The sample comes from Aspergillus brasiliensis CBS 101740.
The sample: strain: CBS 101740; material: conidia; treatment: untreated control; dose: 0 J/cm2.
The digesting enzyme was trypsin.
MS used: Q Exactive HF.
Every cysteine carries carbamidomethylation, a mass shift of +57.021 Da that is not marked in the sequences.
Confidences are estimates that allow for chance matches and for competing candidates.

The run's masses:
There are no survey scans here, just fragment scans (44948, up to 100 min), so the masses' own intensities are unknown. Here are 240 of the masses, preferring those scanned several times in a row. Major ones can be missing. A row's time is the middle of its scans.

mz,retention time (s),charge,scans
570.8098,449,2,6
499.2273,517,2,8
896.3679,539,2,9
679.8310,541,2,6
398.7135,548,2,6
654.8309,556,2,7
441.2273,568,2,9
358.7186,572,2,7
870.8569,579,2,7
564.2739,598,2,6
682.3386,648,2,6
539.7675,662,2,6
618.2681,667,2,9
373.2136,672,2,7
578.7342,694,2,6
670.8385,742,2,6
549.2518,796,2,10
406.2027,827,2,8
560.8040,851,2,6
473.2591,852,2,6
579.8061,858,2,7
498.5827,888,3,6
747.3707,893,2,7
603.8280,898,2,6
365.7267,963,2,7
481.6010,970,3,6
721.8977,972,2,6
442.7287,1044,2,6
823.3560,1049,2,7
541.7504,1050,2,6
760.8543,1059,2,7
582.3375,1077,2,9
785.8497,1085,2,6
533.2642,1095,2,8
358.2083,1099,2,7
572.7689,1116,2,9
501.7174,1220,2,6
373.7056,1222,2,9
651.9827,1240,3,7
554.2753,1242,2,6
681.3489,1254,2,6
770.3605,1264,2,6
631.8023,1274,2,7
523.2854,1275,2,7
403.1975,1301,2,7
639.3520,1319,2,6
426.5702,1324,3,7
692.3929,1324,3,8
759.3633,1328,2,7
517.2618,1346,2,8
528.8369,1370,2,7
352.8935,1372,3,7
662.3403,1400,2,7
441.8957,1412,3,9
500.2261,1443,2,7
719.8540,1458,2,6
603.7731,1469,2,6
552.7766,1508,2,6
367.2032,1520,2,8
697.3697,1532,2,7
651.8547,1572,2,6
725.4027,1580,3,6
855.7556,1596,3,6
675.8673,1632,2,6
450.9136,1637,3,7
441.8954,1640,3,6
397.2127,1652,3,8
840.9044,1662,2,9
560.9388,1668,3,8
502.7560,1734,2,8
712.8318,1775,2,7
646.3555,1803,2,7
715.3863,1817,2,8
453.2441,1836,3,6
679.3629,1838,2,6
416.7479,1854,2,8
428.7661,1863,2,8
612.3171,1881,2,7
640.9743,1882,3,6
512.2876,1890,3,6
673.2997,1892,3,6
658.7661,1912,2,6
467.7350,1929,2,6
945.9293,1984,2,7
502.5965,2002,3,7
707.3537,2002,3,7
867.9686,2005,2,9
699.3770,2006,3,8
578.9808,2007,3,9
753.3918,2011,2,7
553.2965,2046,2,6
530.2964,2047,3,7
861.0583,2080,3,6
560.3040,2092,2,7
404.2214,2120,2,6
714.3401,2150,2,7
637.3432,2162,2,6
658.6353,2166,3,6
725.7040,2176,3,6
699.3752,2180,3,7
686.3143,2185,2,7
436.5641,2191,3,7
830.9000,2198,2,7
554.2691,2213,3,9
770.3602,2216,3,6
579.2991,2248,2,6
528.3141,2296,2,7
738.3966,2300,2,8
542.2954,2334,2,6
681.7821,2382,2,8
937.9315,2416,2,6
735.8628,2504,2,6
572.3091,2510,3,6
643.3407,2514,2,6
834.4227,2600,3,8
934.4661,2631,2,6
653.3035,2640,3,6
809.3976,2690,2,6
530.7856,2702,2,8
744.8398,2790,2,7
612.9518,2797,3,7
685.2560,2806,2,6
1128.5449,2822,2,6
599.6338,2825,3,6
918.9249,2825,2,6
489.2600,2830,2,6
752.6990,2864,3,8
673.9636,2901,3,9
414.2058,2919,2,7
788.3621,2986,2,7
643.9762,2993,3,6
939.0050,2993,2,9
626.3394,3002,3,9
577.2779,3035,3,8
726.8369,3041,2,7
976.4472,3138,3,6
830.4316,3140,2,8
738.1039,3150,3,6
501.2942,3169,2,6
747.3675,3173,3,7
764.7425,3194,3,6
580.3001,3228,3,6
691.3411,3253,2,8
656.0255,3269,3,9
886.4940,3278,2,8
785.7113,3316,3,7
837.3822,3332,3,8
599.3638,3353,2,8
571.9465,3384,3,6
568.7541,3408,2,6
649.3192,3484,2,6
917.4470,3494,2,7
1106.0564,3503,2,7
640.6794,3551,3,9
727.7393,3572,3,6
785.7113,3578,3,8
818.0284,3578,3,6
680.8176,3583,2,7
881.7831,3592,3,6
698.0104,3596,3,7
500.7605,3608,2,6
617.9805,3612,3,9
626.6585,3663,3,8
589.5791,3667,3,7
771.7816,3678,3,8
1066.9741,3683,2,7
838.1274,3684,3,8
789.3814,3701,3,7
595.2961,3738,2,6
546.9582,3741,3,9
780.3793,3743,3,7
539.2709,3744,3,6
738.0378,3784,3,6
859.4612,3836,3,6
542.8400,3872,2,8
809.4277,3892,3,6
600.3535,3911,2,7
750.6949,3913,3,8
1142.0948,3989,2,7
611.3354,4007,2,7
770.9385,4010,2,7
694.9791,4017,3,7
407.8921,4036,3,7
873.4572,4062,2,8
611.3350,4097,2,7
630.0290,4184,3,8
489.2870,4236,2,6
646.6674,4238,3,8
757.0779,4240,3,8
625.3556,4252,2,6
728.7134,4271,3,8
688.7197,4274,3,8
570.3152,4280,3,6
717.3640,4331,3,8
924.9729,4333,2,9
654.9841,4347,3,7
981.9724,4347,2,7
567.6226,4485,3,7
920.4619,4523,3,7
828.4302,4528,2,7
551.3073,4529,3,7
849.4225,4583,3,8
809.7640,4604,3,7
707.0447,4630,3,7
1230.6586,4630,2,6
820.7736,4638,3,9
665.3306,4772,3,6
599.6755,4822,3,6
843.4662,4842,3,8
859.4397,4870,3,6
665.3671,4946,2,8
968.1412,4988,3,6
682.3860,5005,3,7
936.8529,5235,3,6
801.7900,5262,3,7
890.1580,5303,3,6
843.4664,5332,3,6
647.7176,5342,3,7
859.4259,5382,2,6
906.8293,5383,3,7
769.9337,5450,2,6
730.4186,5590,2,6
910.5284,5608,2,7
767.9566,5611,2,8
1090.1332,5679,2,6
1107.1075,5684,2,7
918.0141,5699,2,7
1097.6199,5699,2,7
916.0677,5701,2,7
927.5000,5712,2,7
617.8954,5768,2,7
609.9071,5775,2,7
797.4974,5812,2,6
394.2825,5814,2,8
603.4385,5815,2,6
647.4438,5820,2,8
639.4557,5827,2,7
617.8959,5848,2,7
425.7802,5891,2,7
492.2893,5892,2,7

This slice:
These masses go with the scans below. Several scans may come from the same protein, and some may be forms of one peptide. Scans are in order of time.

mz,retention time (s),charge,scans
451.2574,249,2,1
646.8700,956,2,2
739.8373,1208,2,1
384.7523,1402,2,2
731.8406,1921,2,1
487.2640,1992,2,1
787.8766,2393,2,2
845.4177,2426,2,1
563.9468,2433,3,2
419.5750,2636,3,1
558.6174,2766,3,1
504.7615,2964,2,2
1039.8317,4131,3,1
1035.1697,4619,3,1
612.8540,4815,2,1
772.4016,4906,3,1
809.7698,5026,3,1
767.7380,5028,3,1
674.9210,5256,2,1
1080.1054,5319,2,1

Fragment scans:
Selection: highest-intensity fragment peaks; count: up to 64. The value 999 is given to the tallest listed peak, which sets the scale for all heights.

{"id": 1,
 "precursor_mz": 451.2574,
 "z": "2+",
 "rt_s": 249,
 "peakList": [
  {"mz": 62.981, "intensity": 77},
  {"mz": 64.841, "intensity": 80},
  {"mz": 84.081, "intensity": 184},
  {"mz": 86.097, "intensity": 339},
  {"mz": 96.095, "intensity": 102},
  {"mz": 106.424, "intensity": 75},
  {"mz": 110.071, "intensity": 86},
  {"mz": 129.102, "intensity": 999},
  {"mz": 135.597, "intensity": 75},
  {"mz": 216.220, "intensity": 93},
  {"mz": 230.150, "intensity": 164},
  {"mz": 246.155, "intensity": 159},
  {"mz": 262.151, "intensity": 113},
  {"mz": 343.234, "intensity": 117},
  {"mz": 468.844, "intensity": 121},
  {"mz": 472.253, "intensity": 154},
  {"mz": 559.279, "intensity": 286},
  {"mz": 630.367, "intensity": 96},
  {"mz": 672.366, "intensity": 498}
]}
Explained peaks: 672.366 (y6), 86.097 (immonium L/I), 559.279 (y5), 84.081 (immonium K-NH3), 230.150 (b2), 246.155 (y2), 472.253 (y4), 343.234 (b3)
Leading candidate: TKISPEAR
Confidence: 99%
Other possibilities: none found
Source protein: 26S proteasome regulatory subunit RPN2 (ASPBRDRAFT_605661, A0A1L9UHK3)

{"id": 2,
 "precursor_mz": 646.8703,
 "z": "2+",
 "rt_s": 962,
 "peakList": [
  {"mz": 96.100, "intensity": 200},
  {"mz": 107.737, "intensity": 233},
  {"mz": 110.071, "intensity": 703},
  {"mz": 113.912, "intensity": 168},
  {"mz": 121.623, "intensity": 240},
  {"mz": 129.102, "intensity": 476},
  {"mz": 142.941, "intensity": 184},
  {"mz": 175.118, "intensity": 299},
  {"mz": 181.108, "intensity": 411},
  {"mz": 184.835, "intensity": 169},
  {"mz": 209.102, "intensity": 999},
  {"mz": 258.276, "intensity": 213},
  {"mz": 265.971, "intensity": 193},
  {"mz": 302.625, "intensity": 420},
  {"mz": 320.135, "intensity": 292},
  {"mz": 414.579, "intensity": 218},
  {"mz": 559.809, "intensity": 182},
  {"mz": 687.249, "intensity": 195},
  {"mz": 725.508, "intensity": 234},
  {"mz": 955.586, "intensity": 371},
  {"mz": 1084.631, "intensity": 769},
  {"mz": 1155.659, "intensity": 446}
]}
Explained peaks: 209.102 (b2), 1084.631 (y9), 110.071 (immonium H), 1155.659 (y10), 181.108 (a2), 955.586 (y8), 175.118 (y1), 320.135 (b3-H2O), 725.508 (y6), 559.809 (b10++)
Leading candidate: HAEETPLVLKR
Confidence: 99%
Other possibilities: none found
Source protein: 26S proteasome regulatory subunit RPN2 (ASPBRDRAFT_605661, A0A1L9UHK3)

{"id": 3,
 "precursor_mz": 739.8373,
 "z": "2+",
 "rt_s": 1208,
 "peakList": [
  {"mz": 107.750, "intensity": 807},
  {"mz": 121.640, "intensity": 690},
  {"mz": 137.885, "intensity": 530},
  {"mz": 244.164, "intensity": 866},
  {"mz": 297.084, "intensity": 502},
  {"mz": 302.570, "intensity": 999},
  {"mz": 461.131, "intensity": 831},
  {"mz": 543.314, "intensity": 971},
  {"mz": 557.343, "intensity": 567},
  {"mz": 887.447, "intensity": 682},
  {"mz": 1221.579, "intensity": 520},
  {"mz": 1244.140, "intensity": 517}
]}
Explained peaks: 543.314 (y5), 244.164 (y2), 461.131 (b4-H2O), 887.447 (y8)
Leading candidate: ESM(+15.99)DIDQTPTTPK
Confidence: 90%
Other possibilities: none found
Source protein: 26S proteasome regulatory subunit RPN2 (ASPBRDRAFT_605661, A0A1L9UHK3)

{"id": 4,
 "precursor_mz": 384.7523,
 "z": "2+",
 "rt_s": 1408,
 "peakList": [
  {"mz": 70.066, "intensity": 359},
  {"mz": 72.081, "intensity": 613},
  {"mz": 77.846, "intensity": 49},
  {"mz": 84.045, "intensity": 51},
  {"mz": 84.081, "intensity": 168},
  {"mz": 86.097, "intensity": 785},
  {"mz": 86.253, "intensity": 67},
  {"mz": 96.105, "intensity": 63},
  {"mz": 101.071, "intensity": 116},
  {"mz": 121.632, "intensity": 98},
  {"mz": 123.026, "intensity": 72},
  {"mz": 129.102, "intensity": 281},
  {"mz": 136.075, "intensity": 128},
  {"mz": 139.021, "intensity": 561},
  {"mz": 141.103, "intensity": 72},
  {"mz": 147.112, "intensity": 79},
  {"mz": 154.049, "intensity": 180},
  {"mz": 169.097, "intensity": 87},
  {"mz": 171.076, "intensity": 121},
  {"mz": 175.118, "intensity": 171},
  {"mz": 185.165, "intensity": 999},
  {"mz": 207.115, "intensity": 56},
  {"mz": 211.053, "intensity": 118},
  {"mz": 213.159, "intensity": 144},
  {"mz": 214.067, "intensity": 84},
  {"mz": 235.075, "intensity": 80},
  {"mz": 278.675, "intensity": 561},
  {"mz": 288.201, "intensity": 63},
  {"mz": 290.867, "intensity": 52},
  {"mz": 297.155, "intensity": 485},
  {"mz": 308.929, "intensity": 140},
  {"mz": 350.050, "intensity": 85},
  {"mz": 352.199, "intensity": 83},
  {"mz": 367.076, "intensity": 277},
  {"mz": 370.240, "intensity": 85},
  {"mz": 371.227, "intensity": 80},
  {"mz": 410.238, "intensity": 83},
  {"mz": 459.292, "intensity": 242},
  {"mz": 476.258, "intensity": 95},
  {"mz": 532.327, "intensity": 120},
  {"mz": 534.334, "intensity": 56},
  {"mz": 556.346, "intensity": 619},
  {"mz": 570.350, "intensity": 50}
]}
Explained peaks: 185.165 (a2), 86.097 (immonium L/I), 556.346 (y5), 72.081 (immonium V), 278.675 (y5++), 297.155 (int. PAQ), 70.066 (immonium P), 129.102 (y1-H2O), 459.292 (y4), 84.081 (immonium K-NH3), 213.159 (b2), 101.071 (immonium Q), 169.097 (int. PA), 410.238 (int. LPAQ), 371.227 (y3-NH3), 147.112 (y1), 141.103 (int. PA-CO), 84.045 (immonium Q-NH3)
Leading candidate: VLPAQLK
Confidence: 70%
Other possibilities: another sequence or form - 30%
Source protein: 26S proteasome regulatory subunit RPN2 (ASPBRDRAFT_605661, A0A1L9UHK3), if the peptide is right

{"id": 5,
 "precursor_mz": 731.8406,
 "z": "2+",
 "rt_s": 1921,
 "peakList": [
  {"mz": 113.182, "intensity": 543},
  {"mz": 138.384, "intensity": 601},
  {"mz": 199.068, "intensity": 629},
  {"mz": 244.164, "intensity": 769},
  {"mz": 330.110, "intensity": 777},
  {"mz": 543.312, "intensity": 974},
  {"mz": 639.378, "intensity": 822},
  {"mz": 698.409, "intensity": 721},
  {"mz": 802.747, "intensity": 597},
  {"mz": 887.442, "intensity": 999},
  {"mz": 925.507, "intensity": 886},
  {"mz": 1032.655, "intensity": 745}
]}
Against scan 3, the neutral mass is about 15.99 Da lighter. The peaks in common include that scan's y2, y5 and y8.
Explained peaks: 887.442 (y8), 543.312 (y5), 330.110 (b3-H2O), 244.164 (y2), 199.068 (b2-H2O)
Leading candidate: ESMDIDQTPTTPK
Confidence: 90%
Other possibilities: none found
Source protein: 26S proteasome regulatory subunit RPN2 (ASPBRDRAFT_605661, A0A1L9UHK3)

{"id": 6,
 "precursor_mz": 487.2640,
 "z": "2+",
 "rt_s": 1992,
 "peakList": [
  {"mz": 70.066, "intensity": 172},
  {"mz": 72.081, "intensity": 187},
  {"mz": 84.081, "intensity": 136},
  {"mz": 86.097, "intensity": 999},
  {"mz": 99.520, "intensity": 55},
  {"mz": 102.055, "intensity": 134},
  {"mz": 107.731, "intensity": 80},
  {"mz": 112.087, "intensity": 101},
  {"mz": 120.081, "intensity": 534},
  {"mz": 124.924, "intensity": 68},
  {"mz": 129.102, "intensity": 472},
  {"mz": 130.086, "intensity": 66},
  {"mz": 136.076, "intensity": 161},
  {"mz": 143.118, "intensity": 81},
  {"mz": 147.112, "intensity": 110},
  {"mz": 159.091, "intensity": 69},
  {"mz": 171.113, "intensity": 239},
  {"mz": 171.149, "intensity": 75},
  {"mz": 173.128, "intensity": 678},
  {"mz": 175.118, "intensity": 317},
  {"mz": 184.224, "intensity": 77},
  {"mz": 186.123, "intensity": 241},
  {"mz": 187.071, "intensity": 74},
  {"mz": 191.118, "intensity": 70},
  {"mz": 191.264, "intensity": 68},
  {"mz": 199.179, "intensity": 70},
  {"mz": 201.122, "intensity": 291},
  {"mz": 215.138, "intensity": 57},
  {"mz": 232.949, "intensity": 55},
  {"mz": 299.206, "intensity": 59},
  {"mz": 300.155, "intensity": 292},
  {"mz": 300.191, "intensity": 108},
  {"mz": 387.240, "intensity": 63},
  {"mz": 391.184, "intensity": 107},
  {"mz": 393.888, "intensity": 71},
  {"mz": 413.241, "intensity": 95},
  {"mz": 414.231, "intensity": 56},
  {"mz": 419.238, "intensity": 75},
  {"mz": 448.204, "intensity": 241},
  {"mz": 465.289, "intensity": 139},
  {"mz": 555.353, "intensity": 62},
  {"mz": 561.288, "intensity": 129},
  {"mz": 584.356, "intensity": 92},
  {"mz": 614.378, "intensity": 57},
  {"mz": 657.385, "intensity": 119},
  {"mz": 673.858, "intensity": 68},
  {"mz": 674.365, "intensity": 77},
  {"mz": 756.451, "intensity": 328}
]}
Explained peaks: 86.097 (immonium L/I), 300.155 (b3), 448.204 (y4), 171.113 (b2), 84.081 (immonium K-NH3), 102.055 (immonium E), 561.288 (y5), 391.184 (y3), 413.241 (b4), 143.118 (a2), 674.365 (y6), 299.206 (int. IGK)
Leading candidate: LGELIGKDE
Confidence: 99%
Other possibilities: none found
Source protein: AB hydrolase-1 domain-containing protein (ASPBRDRAFT_118648, A0A1L9UTB7)

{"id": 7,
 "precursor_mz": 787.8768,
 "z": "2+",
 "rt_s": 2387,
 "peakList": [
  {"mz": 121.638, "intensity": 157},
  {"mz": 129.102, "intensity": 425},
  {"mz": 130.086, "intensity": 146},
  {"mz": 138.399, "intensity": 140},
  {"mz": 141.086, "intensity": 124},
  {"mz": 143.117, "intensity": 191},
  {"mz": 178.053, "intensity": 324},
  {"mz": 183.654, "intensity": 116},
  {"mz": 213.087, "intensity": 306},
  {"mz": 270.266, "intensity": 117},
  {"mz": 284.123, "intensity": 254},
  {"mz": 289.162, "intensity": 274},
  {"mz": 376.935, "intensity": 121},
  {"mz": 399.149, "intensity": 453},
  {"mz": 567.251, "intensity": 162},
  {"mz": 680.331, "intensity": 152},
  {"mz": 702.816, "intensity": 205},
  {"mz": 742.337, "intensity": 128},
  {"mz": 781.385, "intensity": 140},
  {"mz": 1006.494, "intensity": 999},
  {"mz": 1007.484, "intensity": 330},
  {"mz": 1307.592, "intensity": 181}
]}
Explained peaks: 1006.494 (y8), 399.149 (int. PDAD), 213.087 (int. PD), 289.162 (y2), 284.123 (int. APD), 702.816 (y12++), 143.117 (a2), 1307.592 (y11), 567.251 (y4), 680.331 (y5), 781.385 (y6)
Leading candidate: VAPDADPQTLYDNR
Confidence: 99%
Other possibilities: none found
Source protein: asparagine--tRNA ligase (ASPBRDRAFT_37760, A0A1L9UV53)

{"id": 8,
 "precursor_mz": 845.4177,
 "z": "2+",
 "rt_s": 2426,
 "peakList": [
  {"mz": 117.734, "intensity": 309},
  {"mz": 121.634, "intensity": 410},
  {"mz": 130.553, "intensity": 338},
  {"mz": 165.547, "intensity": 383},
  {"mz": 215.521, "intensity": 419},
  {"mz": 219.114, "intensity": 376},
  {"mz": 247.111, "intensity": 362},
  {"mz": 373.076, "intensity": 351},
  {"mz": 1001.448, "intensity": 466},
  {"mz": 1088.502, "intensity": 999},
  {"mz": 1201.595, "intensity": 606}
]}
Explained peaks: 1088.502 (y9), 1201.595 (y10), 219.114 (a2), 247.111 (b2)
Leading candidate: M(+15.99)VELLSESYNPHVR
Confidence: 60%
Other possibilities: another sequence or form - 40%
Source protein: 26S proteasome regulatory subunit RPN2 (ASPBRDRAFT_605661, A0A1L9UHK3), if the peptide is right

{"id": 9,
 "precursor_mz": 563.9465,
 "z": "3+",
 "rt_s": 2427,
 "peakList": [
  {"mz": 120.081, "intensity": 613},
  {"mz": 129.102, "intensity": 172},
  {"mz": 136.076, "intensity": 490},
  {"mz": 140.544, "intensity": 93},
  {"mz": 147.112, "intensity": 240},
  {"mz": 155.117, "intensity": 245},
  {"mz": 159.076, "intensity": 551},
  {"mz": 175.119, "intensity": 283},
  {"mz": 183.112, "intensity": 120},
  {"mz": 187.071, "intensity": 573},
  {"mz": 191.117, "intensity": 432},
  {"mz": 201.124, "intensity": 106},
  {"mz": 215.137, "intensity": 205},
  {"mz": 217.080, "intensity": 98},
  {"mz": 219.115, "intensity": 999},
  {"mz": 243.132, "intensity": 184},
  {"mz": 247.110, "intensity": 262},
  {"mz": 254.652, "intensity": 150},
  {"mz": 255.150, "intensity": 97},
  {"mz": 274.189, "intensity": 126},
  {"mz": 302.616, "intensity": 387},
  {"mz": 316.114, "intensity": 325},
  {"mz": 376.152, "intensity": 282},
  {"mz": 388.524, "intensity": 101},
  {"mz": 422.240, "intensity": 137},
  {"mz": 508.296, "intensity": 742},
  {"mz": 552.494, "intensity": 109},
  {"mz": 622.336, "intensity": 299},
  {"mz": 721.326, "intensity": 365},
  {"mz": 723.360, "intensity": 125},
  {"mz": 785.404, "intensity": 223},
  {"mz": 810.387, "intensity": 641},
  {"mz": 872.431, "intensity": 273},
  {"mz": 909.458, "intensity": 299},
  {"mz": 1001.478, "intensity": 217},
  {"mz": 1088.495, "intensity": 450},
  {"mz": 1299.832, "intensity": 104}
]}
Explained peaks: 219.115 (a2), 508.296 (y4), 136.076 (immonium Y), 1088.495 (y9), 622.336 (y5), 175.119 (y1), 376.152 (b3), 872.431 (y7), 247.110 (b2), 785.404 (y6), 1001.478 (y8), 215.137 (int. EL-CO), 243.132 (int. EL), 254.652 (y4++), 274.189 (y2), 183.112 (b2-CH4SO), 201.124 (int. LS), 217.080 (int. SE)
Leading candidate: M(+15.99)VELLSESYNPHVR
Confidence: 99%
Other possibilities: none found
Source protein: 26S proteasome regulatory subunit RPN2 (ASPBRDRAFT_605661, A0A1L9UHK3)

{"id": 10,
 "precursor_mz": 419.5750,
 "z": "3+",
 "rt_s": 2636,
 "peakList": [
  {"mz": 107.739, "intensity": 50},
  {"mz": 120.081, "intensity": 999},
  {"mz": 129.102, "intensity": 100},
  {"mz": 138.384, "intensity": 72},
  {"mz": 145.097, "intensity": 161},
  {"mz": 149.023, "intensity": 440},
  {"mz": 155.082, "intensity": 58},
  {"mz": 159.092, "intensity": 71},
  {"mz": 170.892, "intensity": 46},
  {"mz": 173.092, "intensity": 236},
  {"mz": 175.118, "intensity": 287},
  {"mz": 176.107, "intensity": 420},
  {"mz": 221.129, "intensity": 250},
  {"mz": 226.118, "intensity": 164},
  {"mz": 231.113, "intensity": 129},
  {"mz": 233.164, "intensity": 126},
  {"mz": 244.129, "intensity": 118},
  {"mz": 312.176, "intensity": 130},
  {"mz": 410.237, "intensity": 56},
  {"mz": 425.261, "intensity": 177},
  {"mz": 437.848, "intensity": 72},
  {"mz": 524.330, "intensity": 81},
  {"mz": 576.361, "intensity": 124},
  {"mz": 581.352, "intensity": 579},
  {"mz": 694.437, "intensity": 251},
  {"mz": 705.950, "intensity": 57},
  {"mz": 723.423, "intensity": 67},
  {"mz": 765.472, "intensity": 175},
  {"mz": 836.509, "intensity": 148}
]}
Explained peaks: 120.081 (immonium F), 581.352 (y5), 175.118 (y1), 694.437 (y6), 221.129 (a2), 173.092 (int. TA), 425.261 (y3), 765.472 (y7), 226.118 (int. ATA-H2O), 145.097 (int. TA-CO), 836.509 (y8), 312.176 (y2), 231.113 (b2-H2O), 244.129 (int. ATA), 524.330 (y4), 155.082 (int. TA-H2O)
Leading candidate: FTATAALGVIHR
Confidence: 99%
Other possibilities: none found
Source protein: 26S proteasome regulatory subunit RPN2 (ASPBRDRAFT_605661, A0A1L9UHK3)

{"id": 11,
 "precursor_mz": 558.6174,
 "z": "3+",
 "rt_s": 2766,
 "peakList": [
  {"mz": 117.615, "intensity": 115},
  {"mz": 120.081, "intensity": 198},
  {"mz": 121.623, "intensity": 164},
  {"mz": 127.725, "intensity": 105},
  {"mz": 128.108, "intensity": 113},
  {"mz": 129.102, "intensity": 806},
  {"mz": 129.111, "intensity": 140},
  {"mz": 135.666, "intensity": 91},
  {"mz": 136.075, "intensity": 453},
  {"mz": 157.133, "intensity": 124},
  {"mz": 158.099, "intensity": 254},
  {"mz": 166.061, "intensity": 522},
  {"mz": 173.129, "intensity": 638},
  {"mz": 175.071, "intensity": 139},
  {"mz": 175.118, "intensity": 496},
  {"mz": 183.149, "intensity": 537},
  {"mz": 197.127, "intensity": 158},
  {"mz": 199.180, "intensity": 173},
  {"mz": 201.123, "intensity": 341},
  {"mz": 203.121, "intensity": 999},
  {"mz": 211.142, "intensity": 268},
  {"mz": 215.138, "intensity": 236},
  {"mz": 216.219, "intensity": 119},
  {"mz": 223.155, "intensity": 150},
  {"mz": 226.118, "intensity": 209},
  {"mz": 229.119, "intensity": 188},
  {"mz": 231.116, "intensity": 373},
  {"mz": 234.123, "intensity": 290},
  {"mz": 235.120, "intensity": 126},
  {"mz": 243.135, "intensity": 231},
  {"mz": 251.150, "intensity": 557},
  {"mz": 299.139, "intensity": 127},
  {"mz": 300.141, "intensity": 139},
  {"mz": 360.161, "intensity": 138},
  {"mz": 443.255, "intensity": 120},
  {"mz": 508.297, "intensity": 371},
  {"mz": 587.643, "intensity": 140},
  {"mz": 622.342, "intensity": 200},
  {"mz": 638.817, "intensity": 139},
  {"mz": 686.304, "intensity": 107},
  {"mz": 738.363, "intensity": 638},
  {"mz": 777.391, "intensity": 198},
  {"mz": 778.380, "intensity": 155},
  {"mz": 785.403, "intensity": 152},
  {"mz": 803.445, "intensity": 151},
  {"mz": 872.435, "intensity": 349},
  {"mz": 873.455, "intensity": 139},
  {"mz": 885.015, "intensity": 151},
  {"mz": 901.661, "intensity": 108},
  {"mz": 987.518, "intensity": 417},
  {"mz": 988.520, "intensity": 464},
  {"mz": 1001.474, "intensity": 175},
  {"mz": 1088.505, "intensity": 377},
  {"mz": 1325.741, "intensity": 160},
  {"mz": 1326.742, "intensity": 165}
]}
Relative to scan 9, the neutral mass is about 15.99 Da lighter. The peaks in common include that scan's y1, y4, y5, y6, y7, y8 and y9. Moved by the same mass: scan 9's b2 to 231.116, b3 to 360.161.
Explained peaks: 203.121 (a2), 175.118 (y1), 136.075 (immonium Y), 1088.505 (y9), 231.116 (b2), 508.297 (y4), 872.435 (y7), 622.342 (y5), 1001.474 (y8), 785.403 (y6), 360.161 (b3)
Leading candidate: MVELLSESYNPHVR
Confidence: 99%
Other possibilities: none found
Source protein: 26S proteasome regulatory subunit RPN2 (ASPBRDRAFT_605661, A0A1L9UHK3)

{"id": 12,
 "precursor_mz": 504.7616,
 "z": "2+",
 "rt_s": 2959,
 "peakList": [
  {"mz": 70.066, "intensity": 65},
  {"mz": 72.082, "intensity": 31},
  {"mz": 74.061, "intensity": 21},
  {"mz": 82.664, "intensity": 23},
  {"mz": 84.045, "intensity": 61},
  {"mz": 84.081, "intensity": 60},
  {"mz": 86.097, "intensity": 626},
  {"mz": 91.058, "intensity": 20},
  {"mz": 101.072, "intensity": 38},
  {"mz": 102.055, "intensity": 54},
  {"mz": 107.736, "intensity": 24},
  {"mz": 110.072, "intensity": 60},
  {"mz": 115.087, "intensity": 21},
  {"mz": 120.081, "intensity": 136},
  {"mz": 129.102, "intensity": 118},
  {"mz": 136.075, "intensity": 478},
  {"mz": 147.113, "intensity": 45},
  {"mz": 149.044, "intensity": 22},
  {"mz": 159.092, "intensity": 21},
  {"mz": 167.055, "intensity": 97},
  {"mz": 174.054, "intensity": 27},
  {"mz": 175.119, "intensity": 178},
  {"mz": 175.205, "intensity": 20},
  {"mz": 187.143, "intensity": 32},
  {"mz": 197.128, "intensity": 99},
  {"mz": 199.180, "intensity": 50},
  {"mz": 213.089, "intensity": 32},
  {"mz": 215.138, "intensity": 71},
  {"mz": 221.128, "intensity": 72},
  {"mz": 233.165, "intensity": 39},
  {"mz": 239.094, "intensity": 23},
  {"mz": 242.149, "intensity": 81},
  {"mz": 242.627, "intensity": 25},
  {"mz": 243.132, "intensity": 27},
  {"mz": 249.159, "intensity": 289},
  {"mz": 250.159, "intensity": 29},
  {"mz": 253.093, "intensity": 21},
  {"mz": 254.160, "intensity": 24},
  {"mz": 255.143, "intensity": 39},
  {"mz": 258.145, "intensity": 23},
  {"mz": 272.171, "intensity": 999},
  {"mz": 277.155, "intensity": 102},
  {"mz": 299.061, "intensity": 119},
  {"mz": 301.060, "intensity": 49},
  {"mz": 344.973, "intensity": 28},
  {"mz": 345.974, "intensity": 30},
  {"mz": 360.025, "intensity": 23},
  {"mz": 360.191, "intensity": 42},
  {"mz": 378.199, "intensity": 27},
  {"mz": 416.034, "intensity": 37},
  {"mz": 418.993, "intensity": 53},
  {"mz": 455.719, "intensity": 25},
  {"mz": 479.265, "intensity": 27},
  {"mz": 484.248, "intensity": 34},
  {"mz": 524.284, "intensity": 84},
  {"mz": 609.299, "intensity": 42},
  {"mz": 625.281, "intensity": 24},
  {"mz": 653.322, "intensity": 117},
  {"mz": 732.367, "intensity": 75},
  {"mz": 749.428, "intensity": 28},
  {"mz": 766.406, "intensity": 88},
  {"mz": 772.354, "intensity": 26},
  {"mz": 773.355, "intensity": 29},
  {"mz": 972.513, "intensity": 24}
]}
Explained peaks: 272.171 (y2), 86.097 (immonium L/I), 136.075 (immonium Y), 249.159 (a2), 175.119 (y1), 120.081 (immonium F), 277.155 (b2), 197.128 (int. LT-H2O), 732.367 (y6), 215.138 (int. LT), 70.066 (immonium P), 360.191 (b3-H2O), 255.143 (y2-NH3), 484.248 (y4), 187.143 (int. LT-CO), 213.089 (int. PD), 378.199 (b3), 242.627 (y4++), 254.160 (y2-H2O), 74.061 (immonium T)
Leading candidate: YLTFPDPR
Confidence: 95%
Other possibilities: none found
Source protein: 26S proteasome regulatory subunit RPN2 (ASPBRDRAFT_605661, A0A1L9UHK3)

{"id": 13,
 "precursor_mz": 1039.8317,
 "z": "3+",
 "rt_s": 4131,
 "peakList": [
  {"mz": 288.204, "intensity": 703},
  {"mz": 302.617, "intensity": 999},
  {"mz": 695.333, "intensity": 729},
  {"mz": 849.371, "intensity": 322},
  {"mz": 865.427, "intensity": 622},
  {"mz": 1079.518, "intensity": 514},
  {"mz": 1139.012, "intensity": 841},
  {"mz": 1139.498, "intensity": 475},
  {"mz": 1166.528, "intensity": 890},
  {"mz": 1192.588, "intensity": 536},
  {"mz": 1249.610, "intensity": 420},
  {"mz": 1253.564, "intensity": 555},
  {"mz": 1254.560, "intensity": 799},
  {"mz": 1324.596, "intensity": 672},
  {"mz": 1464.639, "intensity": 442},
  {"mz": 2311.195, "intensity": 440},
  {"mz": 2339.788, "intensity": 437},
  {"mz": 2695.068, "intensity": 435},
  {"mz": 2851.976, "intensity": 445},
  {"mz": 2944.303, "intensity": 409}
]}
Explained peaks: 1166.528 (y10), 1254.560 (y11 iso1), 695.333 (y5), 288.204 (y2), 1324.596 (y12), 865.427 (y7), 1253.564 (y11), 1192.588 (b12), 1079.518 (b11), 1249.610 (b13)
Leading candidate: ATDEVIQHGGALGLGVAGM(+15.99)ASGDEGLYEDLR
Confidence: 90%
Other possibilities: none found
Source protein: 26S proteasome regulatory subunit RPN2 (ASPBRDRAFT_605661, A0A1L9UHK3)

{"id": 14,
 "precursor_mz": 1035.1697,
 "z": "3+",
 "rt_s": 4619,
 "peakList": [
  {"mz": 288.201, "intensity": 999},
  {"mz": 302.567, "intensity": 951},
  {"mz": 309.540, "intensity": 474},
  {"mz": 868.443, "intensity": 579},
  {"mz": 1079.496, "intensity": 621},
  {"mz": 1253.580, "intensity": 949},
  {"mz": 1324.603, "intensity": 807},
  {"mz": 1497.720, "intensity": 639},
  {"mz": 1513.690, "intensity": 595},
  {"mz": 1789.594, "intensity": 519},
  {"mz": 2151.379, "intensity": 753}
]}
Explained peaks: 288.201 (y2), 1253.580 (y11), 1324.603 (y12), 1079.496 (b11)
Leading candidate: ATDEVIQHGGALGLGVAGMASGDEGLYEDLR isolated at M+2
Confidence: 60%
Other possibilities: another sequence or form - 40%
Source protein: 26S proteasome regulatory subunit RPN2 (ASPBRDRAFT_605661, A0A1L9UHK3), if the peptide is right

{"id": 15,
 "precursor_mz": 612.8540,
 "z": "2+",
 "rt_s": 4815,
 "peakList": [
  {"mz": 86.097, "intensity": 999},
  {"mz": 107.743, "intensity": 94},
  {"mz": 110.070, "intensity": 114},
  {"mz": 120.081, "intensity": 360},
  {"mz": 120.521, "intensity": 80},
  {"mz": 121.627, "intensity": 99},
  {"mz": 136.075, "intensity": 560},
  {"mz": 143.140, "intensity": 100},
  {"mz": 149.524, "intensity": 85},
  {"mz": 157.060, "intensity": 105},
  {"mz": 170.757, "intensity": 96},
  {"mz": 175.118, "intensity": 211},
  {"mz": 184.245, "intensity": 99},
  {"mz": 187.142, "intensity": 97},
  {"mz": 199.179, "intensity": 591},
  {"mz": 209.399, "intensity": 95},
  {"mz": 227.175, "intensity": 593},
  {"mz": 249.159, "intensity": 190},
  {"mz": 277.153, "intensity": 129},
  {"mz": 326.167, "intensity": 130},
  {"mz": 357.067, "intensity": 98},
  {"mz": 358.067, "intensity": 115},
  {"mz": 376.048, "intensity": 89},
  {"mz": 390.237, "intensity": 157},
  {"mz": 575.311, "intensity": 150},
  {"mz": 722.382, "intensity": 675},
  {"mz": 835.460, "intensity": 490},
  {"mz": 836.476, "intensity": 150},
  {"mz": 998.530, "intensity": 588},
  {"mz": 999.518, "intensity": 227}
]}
Explained peaks: 86.097 (immonium L/I), 722.382 (y6), 227.175 (b2), 199.179 (a2), 998.530 (y8), 136.075 (immonium Y), 835.460 (y7), 120.081 (immonium F), 175.118 (y1), 249.159 (int. LY-CO), 390.237 (b3), 575.311 (y5), 277.153 (int. LY)
Leading candidate: LLYLFTLGER
Confidence: 99%
Other possibilities: none found
Source protein: AP-1 complex subunit gamma (ASPBRDRAFT_193832, A0A1L9UTV0)

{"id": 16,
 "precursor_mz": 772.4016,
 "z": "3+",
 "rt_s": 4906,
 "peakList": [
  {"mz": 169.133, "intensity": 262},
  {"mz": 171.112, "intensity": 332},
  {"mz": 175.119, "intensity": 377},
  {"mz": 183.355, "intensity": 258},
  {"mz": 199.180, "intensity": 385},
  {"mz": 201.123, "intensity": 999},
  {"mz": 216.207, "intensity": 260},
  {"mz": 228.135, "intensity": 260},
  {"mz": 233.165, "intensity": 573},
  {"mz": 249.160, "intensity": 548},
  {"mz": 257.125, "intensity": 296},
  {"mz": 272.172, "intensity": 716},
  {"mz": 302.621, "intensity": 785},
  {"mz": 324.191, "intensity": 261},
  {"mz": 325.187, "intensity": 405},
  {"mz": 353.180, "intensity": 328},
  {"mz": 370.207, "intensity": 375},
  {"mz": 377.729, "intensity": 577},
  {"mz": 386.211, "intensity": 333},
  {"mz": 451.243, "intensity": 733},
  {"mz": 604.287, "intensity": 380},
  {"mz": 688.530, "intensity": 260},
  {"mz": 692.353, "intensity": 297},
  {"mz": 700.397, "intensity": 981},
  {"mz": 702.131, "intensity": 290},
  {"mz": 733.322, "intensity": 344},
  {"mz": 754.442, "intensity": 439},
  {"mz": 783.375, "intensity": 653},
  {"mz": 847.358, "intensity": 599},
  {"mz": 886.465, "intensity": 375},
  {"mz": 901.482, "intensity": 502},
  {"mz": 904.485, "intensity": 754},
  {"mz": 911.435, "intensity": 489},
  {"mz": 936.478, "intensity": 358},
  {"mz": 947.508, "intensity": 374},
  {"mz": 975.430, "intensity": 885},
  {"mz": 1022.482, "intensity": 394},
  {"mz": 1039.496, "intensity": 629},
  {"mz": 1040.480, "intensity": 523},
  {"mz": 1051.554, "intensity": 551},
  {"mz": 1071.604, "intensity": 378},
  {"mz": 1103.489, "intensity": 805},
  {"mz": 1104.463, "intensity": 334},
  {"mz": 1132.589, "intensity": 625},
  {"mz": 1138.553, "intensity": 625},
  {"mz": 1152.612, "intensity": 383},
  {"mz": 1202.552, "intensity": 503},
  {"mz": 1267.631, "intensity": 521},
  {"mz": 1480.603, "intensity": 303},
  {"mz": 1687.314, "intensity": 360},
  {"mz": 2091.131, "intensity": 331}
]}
Explained peaks: 975.430 (y8), 1103.489 (y9), 272.172 (y2), 783.375 (y7-CH4SO), 1039.496 (y9-CH4SO), 1138.553 (y10-CH4SO), 847.358 (y7), 1202.552 (y10), 901.482 (b9), 911.435 (y8-CH4SO), 754.442 (b8), 604.287 (y5), 175.119 (y1), 370.207 (b4), 733.322 (y6), 386.211 (y3), 353.180 (b4-NH3), 257.125 (b3)
Leading candidate: QGALISLAM(+15.99)VLVQQNEAM(+15.99)NPR
Confidence: 99%
Other possibilities: none found
Source protein: 26S proteasome regulatory subunit RPN2 (ASPBRDRAFT_605661, A0A1L9UHK3)

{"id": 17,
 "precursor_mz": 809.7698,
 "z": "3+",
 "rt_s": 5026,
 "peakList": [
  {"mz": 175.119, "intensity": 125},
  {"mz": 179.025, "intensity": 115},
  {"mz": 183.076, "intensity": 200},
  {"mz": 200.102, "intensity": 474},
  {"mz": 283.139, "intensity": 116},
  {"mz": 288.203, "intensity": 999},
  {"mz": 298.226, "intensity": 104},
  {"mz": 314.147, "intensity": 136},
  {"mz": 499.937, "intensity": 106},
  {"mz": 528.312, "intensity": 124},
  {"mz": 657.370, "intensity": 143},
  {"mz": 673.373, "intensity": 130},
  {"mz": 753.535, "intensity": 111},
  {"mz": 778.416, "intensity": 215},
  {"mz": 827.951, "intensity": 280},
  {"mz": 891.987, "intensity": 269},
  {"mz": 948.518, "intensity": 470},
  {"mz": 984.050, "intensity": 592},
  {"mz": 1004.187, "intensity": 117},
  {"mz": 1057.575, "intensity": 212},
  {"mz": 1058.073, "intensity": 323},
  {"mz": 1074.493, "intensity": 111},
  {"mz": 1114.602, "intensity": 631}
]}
Explained peaks: 288.203 (y2), 1114.602 (b10), 984.050 (y17++), 200.102 (b2), 948.518 (y16++), 1058.073 (y18++ iso1), 827.951 (y14++), 891.987 (y15++), 778.416 (y13++), 1057.575 (y18++), 183.076 (b2-NH3), 657.370 (y11++), 314.147 (b3), 175.119 (y1)
Leading candidate: AQNFALQVLEGLEVDRLQDLR
Confidence: 99%
Other possibilities: none found
Source protein: CCT-theta (ASPBRDRAFT_43685, A0A1L9UGM3)

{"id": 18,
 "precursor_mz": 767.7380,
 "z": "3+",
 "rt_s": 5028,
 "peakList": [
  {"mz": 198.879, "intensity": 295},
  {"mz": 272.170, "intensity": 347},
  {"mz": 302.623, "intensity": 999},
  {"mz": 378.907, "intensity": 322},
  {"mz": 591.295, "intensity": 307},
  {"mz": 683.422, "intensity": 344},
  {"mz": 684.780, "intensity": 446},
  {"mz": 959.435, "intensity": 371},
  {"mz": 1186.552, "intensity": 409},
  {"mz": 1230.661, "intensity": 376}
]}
Explained peaks: 1186.552 (y10), 959.435 (y8), 272.170 (y2), 683.422 (b7)
Leading candidate: QGALISLAM(+15.99)VLVQQNEAMNPR isolated at M+2
Confidence: 60%
Other possibilities: another sequence or form - 40%
Source protein: 26S proteasome regulatory subunit RPN2 (ASPBRDRAFT_605661, A0A1L9UHK3), if the peptide is right

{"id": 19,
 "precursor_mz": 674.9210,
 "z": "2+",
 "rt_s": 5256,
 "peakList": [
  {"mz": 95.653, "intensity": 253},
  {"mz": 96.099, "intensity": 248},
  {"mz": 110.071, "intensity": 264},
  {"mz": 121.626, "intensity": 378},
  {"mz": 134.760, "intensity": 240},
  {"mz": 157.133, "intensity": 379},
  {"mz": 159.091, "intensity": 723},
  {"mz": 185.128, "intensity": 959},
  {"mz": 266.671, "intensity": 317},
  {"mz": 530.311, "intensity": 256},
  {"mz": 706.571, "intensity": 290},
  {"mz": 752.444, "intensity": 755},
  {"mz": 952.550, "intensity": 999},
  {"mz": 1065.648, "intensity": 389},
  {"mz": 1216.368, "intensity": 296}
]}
Explained peaks: 952.550 (y8), 185.128 (b2), 752.444 (y6), 1065.648 (y9), 157.133 (a2)
Leading candidate: IAVLSLGFILFR
Confidence: 90%
Other possibilities: none found
Source protein: 26S proteasome regulatory subunit RPN2 (ASPBRDRAFT_605661, A0A1L9UHK3)

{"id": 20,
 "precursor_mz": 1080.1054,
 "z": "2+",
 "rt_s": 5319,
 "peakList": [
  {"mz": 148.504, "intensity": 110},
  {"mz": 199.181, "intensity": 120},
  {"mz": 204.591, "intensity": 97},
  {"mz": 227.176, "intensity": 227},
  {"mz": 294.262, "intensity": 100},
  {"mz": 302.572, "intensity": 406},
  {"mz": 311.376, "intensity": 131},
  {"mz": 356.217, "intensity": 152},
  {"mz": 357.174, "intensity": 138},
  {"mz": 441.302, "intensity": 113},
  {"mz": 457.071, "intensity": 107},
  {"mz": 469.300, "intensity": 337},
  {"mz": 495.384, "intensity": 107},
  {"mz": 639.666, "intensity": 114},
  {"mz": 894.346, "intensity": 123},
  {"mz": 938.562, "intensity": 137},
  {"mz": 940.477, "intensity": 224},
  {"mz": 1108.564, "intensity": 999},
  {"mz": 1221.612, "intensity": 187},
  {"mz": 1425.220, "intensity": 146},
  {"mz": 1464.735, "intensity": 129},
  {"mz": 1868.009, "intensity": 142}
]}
Explained peaks: 1108.564 (y10), 469.300 (b4), 227.176 (b2), 940.477 (y8), 356.217 (int. ILE), 357.174 (int. LNE), 938.562 (b8), 1464.735 (y13), 199.181 (a2)
Leading candidate: LILELLNEIPAPDYFSIAK
Confidence: 90%
Other possibilities: none found
Source protein: 26S proteasome regulatory subunit RPN2 (ASPBRDRAFT_605661, A0A1L9UHK3)

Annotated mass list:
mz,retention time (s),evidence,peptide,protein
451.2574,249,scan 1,TKISPEAR,26S proteasome regulatory subunit RPN2 (A0A1L9UHK3)
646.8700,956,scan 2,HAEETPLVLKR,26S proteasome regulatory subunit RPN2 (A0A1L9UHK3)
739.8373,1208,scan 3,ESM(+15.99)DIDQTPTTPK,26S proteasome regulatory subunit RPN2 (A0A1L9UHK3)
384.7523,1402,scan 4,VLPAQLK (uncertain),"26S proteasome regulatory subunit RPN2 (A0A1L9UHK3), if the peptide is right"
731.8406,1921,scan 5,ESMDIDQTPTTPK,26S proteasome regulatory subunit RPN2 (A0A1L9UHK3)
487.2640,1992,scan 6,LGELIGKDE,AB hydrolase-1 domain-containing protein (A0A1L9UTB7)
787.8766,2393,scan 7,VAPDADPQTLYDNR,asparagine--tRNA ligase (A0A1L9UV53)
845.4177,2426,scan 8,M(+15.99)VELLSESYNPHVR (uncertain),"26S proteasome regulatory subunit RPN2 (A0A1L9UHK3), if the peptide is right"
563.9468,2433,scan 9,M(+15.99)VELLSESYNPHVR,26S proteasome regulatory subunit RPN2 (A0A1L9UHK3)
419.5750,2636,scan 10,FTATAALGVIHR,26S proteasome regulatory subunit RPN2 (A0A1L9UHK3)
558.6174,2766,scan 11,MVELLSESYNPHVR,26S proteasome regulatory subunit RPN2 (A0A1L9UHK3)
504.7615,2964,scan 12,YLTFPDPR,26S proteasome regulatory subunit RPN2 (A0A1L9UHK3)
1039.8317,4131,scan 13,ATDEVIQHGGALGLGVAGM(+15.99)ASGDEGLYEDLR,26S proteasome regulatory subunit RPN2 (A0A1L9UHK3)
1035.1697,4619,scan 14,ATDEVIQHGGALGLGVAGMASGDEGLYEDLR isolated at M+2 (uncertain),"26S proteasome regulatory subunit RPN2 (A0A1L9UHK3), if the peptide is right"
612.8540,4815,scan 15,LLYLFTLGER,AP-1 complex subunit gamma (A0A1L9UTV0)
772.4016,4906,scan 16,QGALISLAM(+15.99)VLVQQNEAM(+15.99)NPR,26S proteasome regulatory subunit RPN2 (A0A1L9UHK3)
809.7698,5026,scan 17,AQNFALQVLEGLEVDRLQDLR,CCT-theta (A0A1L9UGM3)
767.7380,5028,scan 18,QGALISLAM(+15.99)VLVQQNEAMNPR isolated at M+2 (uncertain),"26S proteasome regulatory subunit RPN2 (A0A1L9UHK3), if the peptide is right"
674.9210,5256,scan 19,IAVLSLGFILFR,26S proteasome regulatory subunit RPN2 (A0A1L9UHK3)
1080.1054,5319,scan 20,LILELLNEIPAPDYFSIAK,26S proteasome regulatory subunit RPN2 (A0A1L9UHK3)

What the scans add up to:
- Scans 1, 2, 3, 5, 9, 10, 11, 12, 13, 16, 19 and 20: 10 peptides of 26S proteasome regulatory subunit RPN2 (ASPBRDRAFT_605661, A0A1L9UHK3). These scans cover residues 186-196, 280-298, 392-399, 484-495, 561-591, 710-721, 729-742, 778-798, 946-958 and 1017-1024 of its 1156 residues. Scans 4, 8, 14 and 18 may belong here too.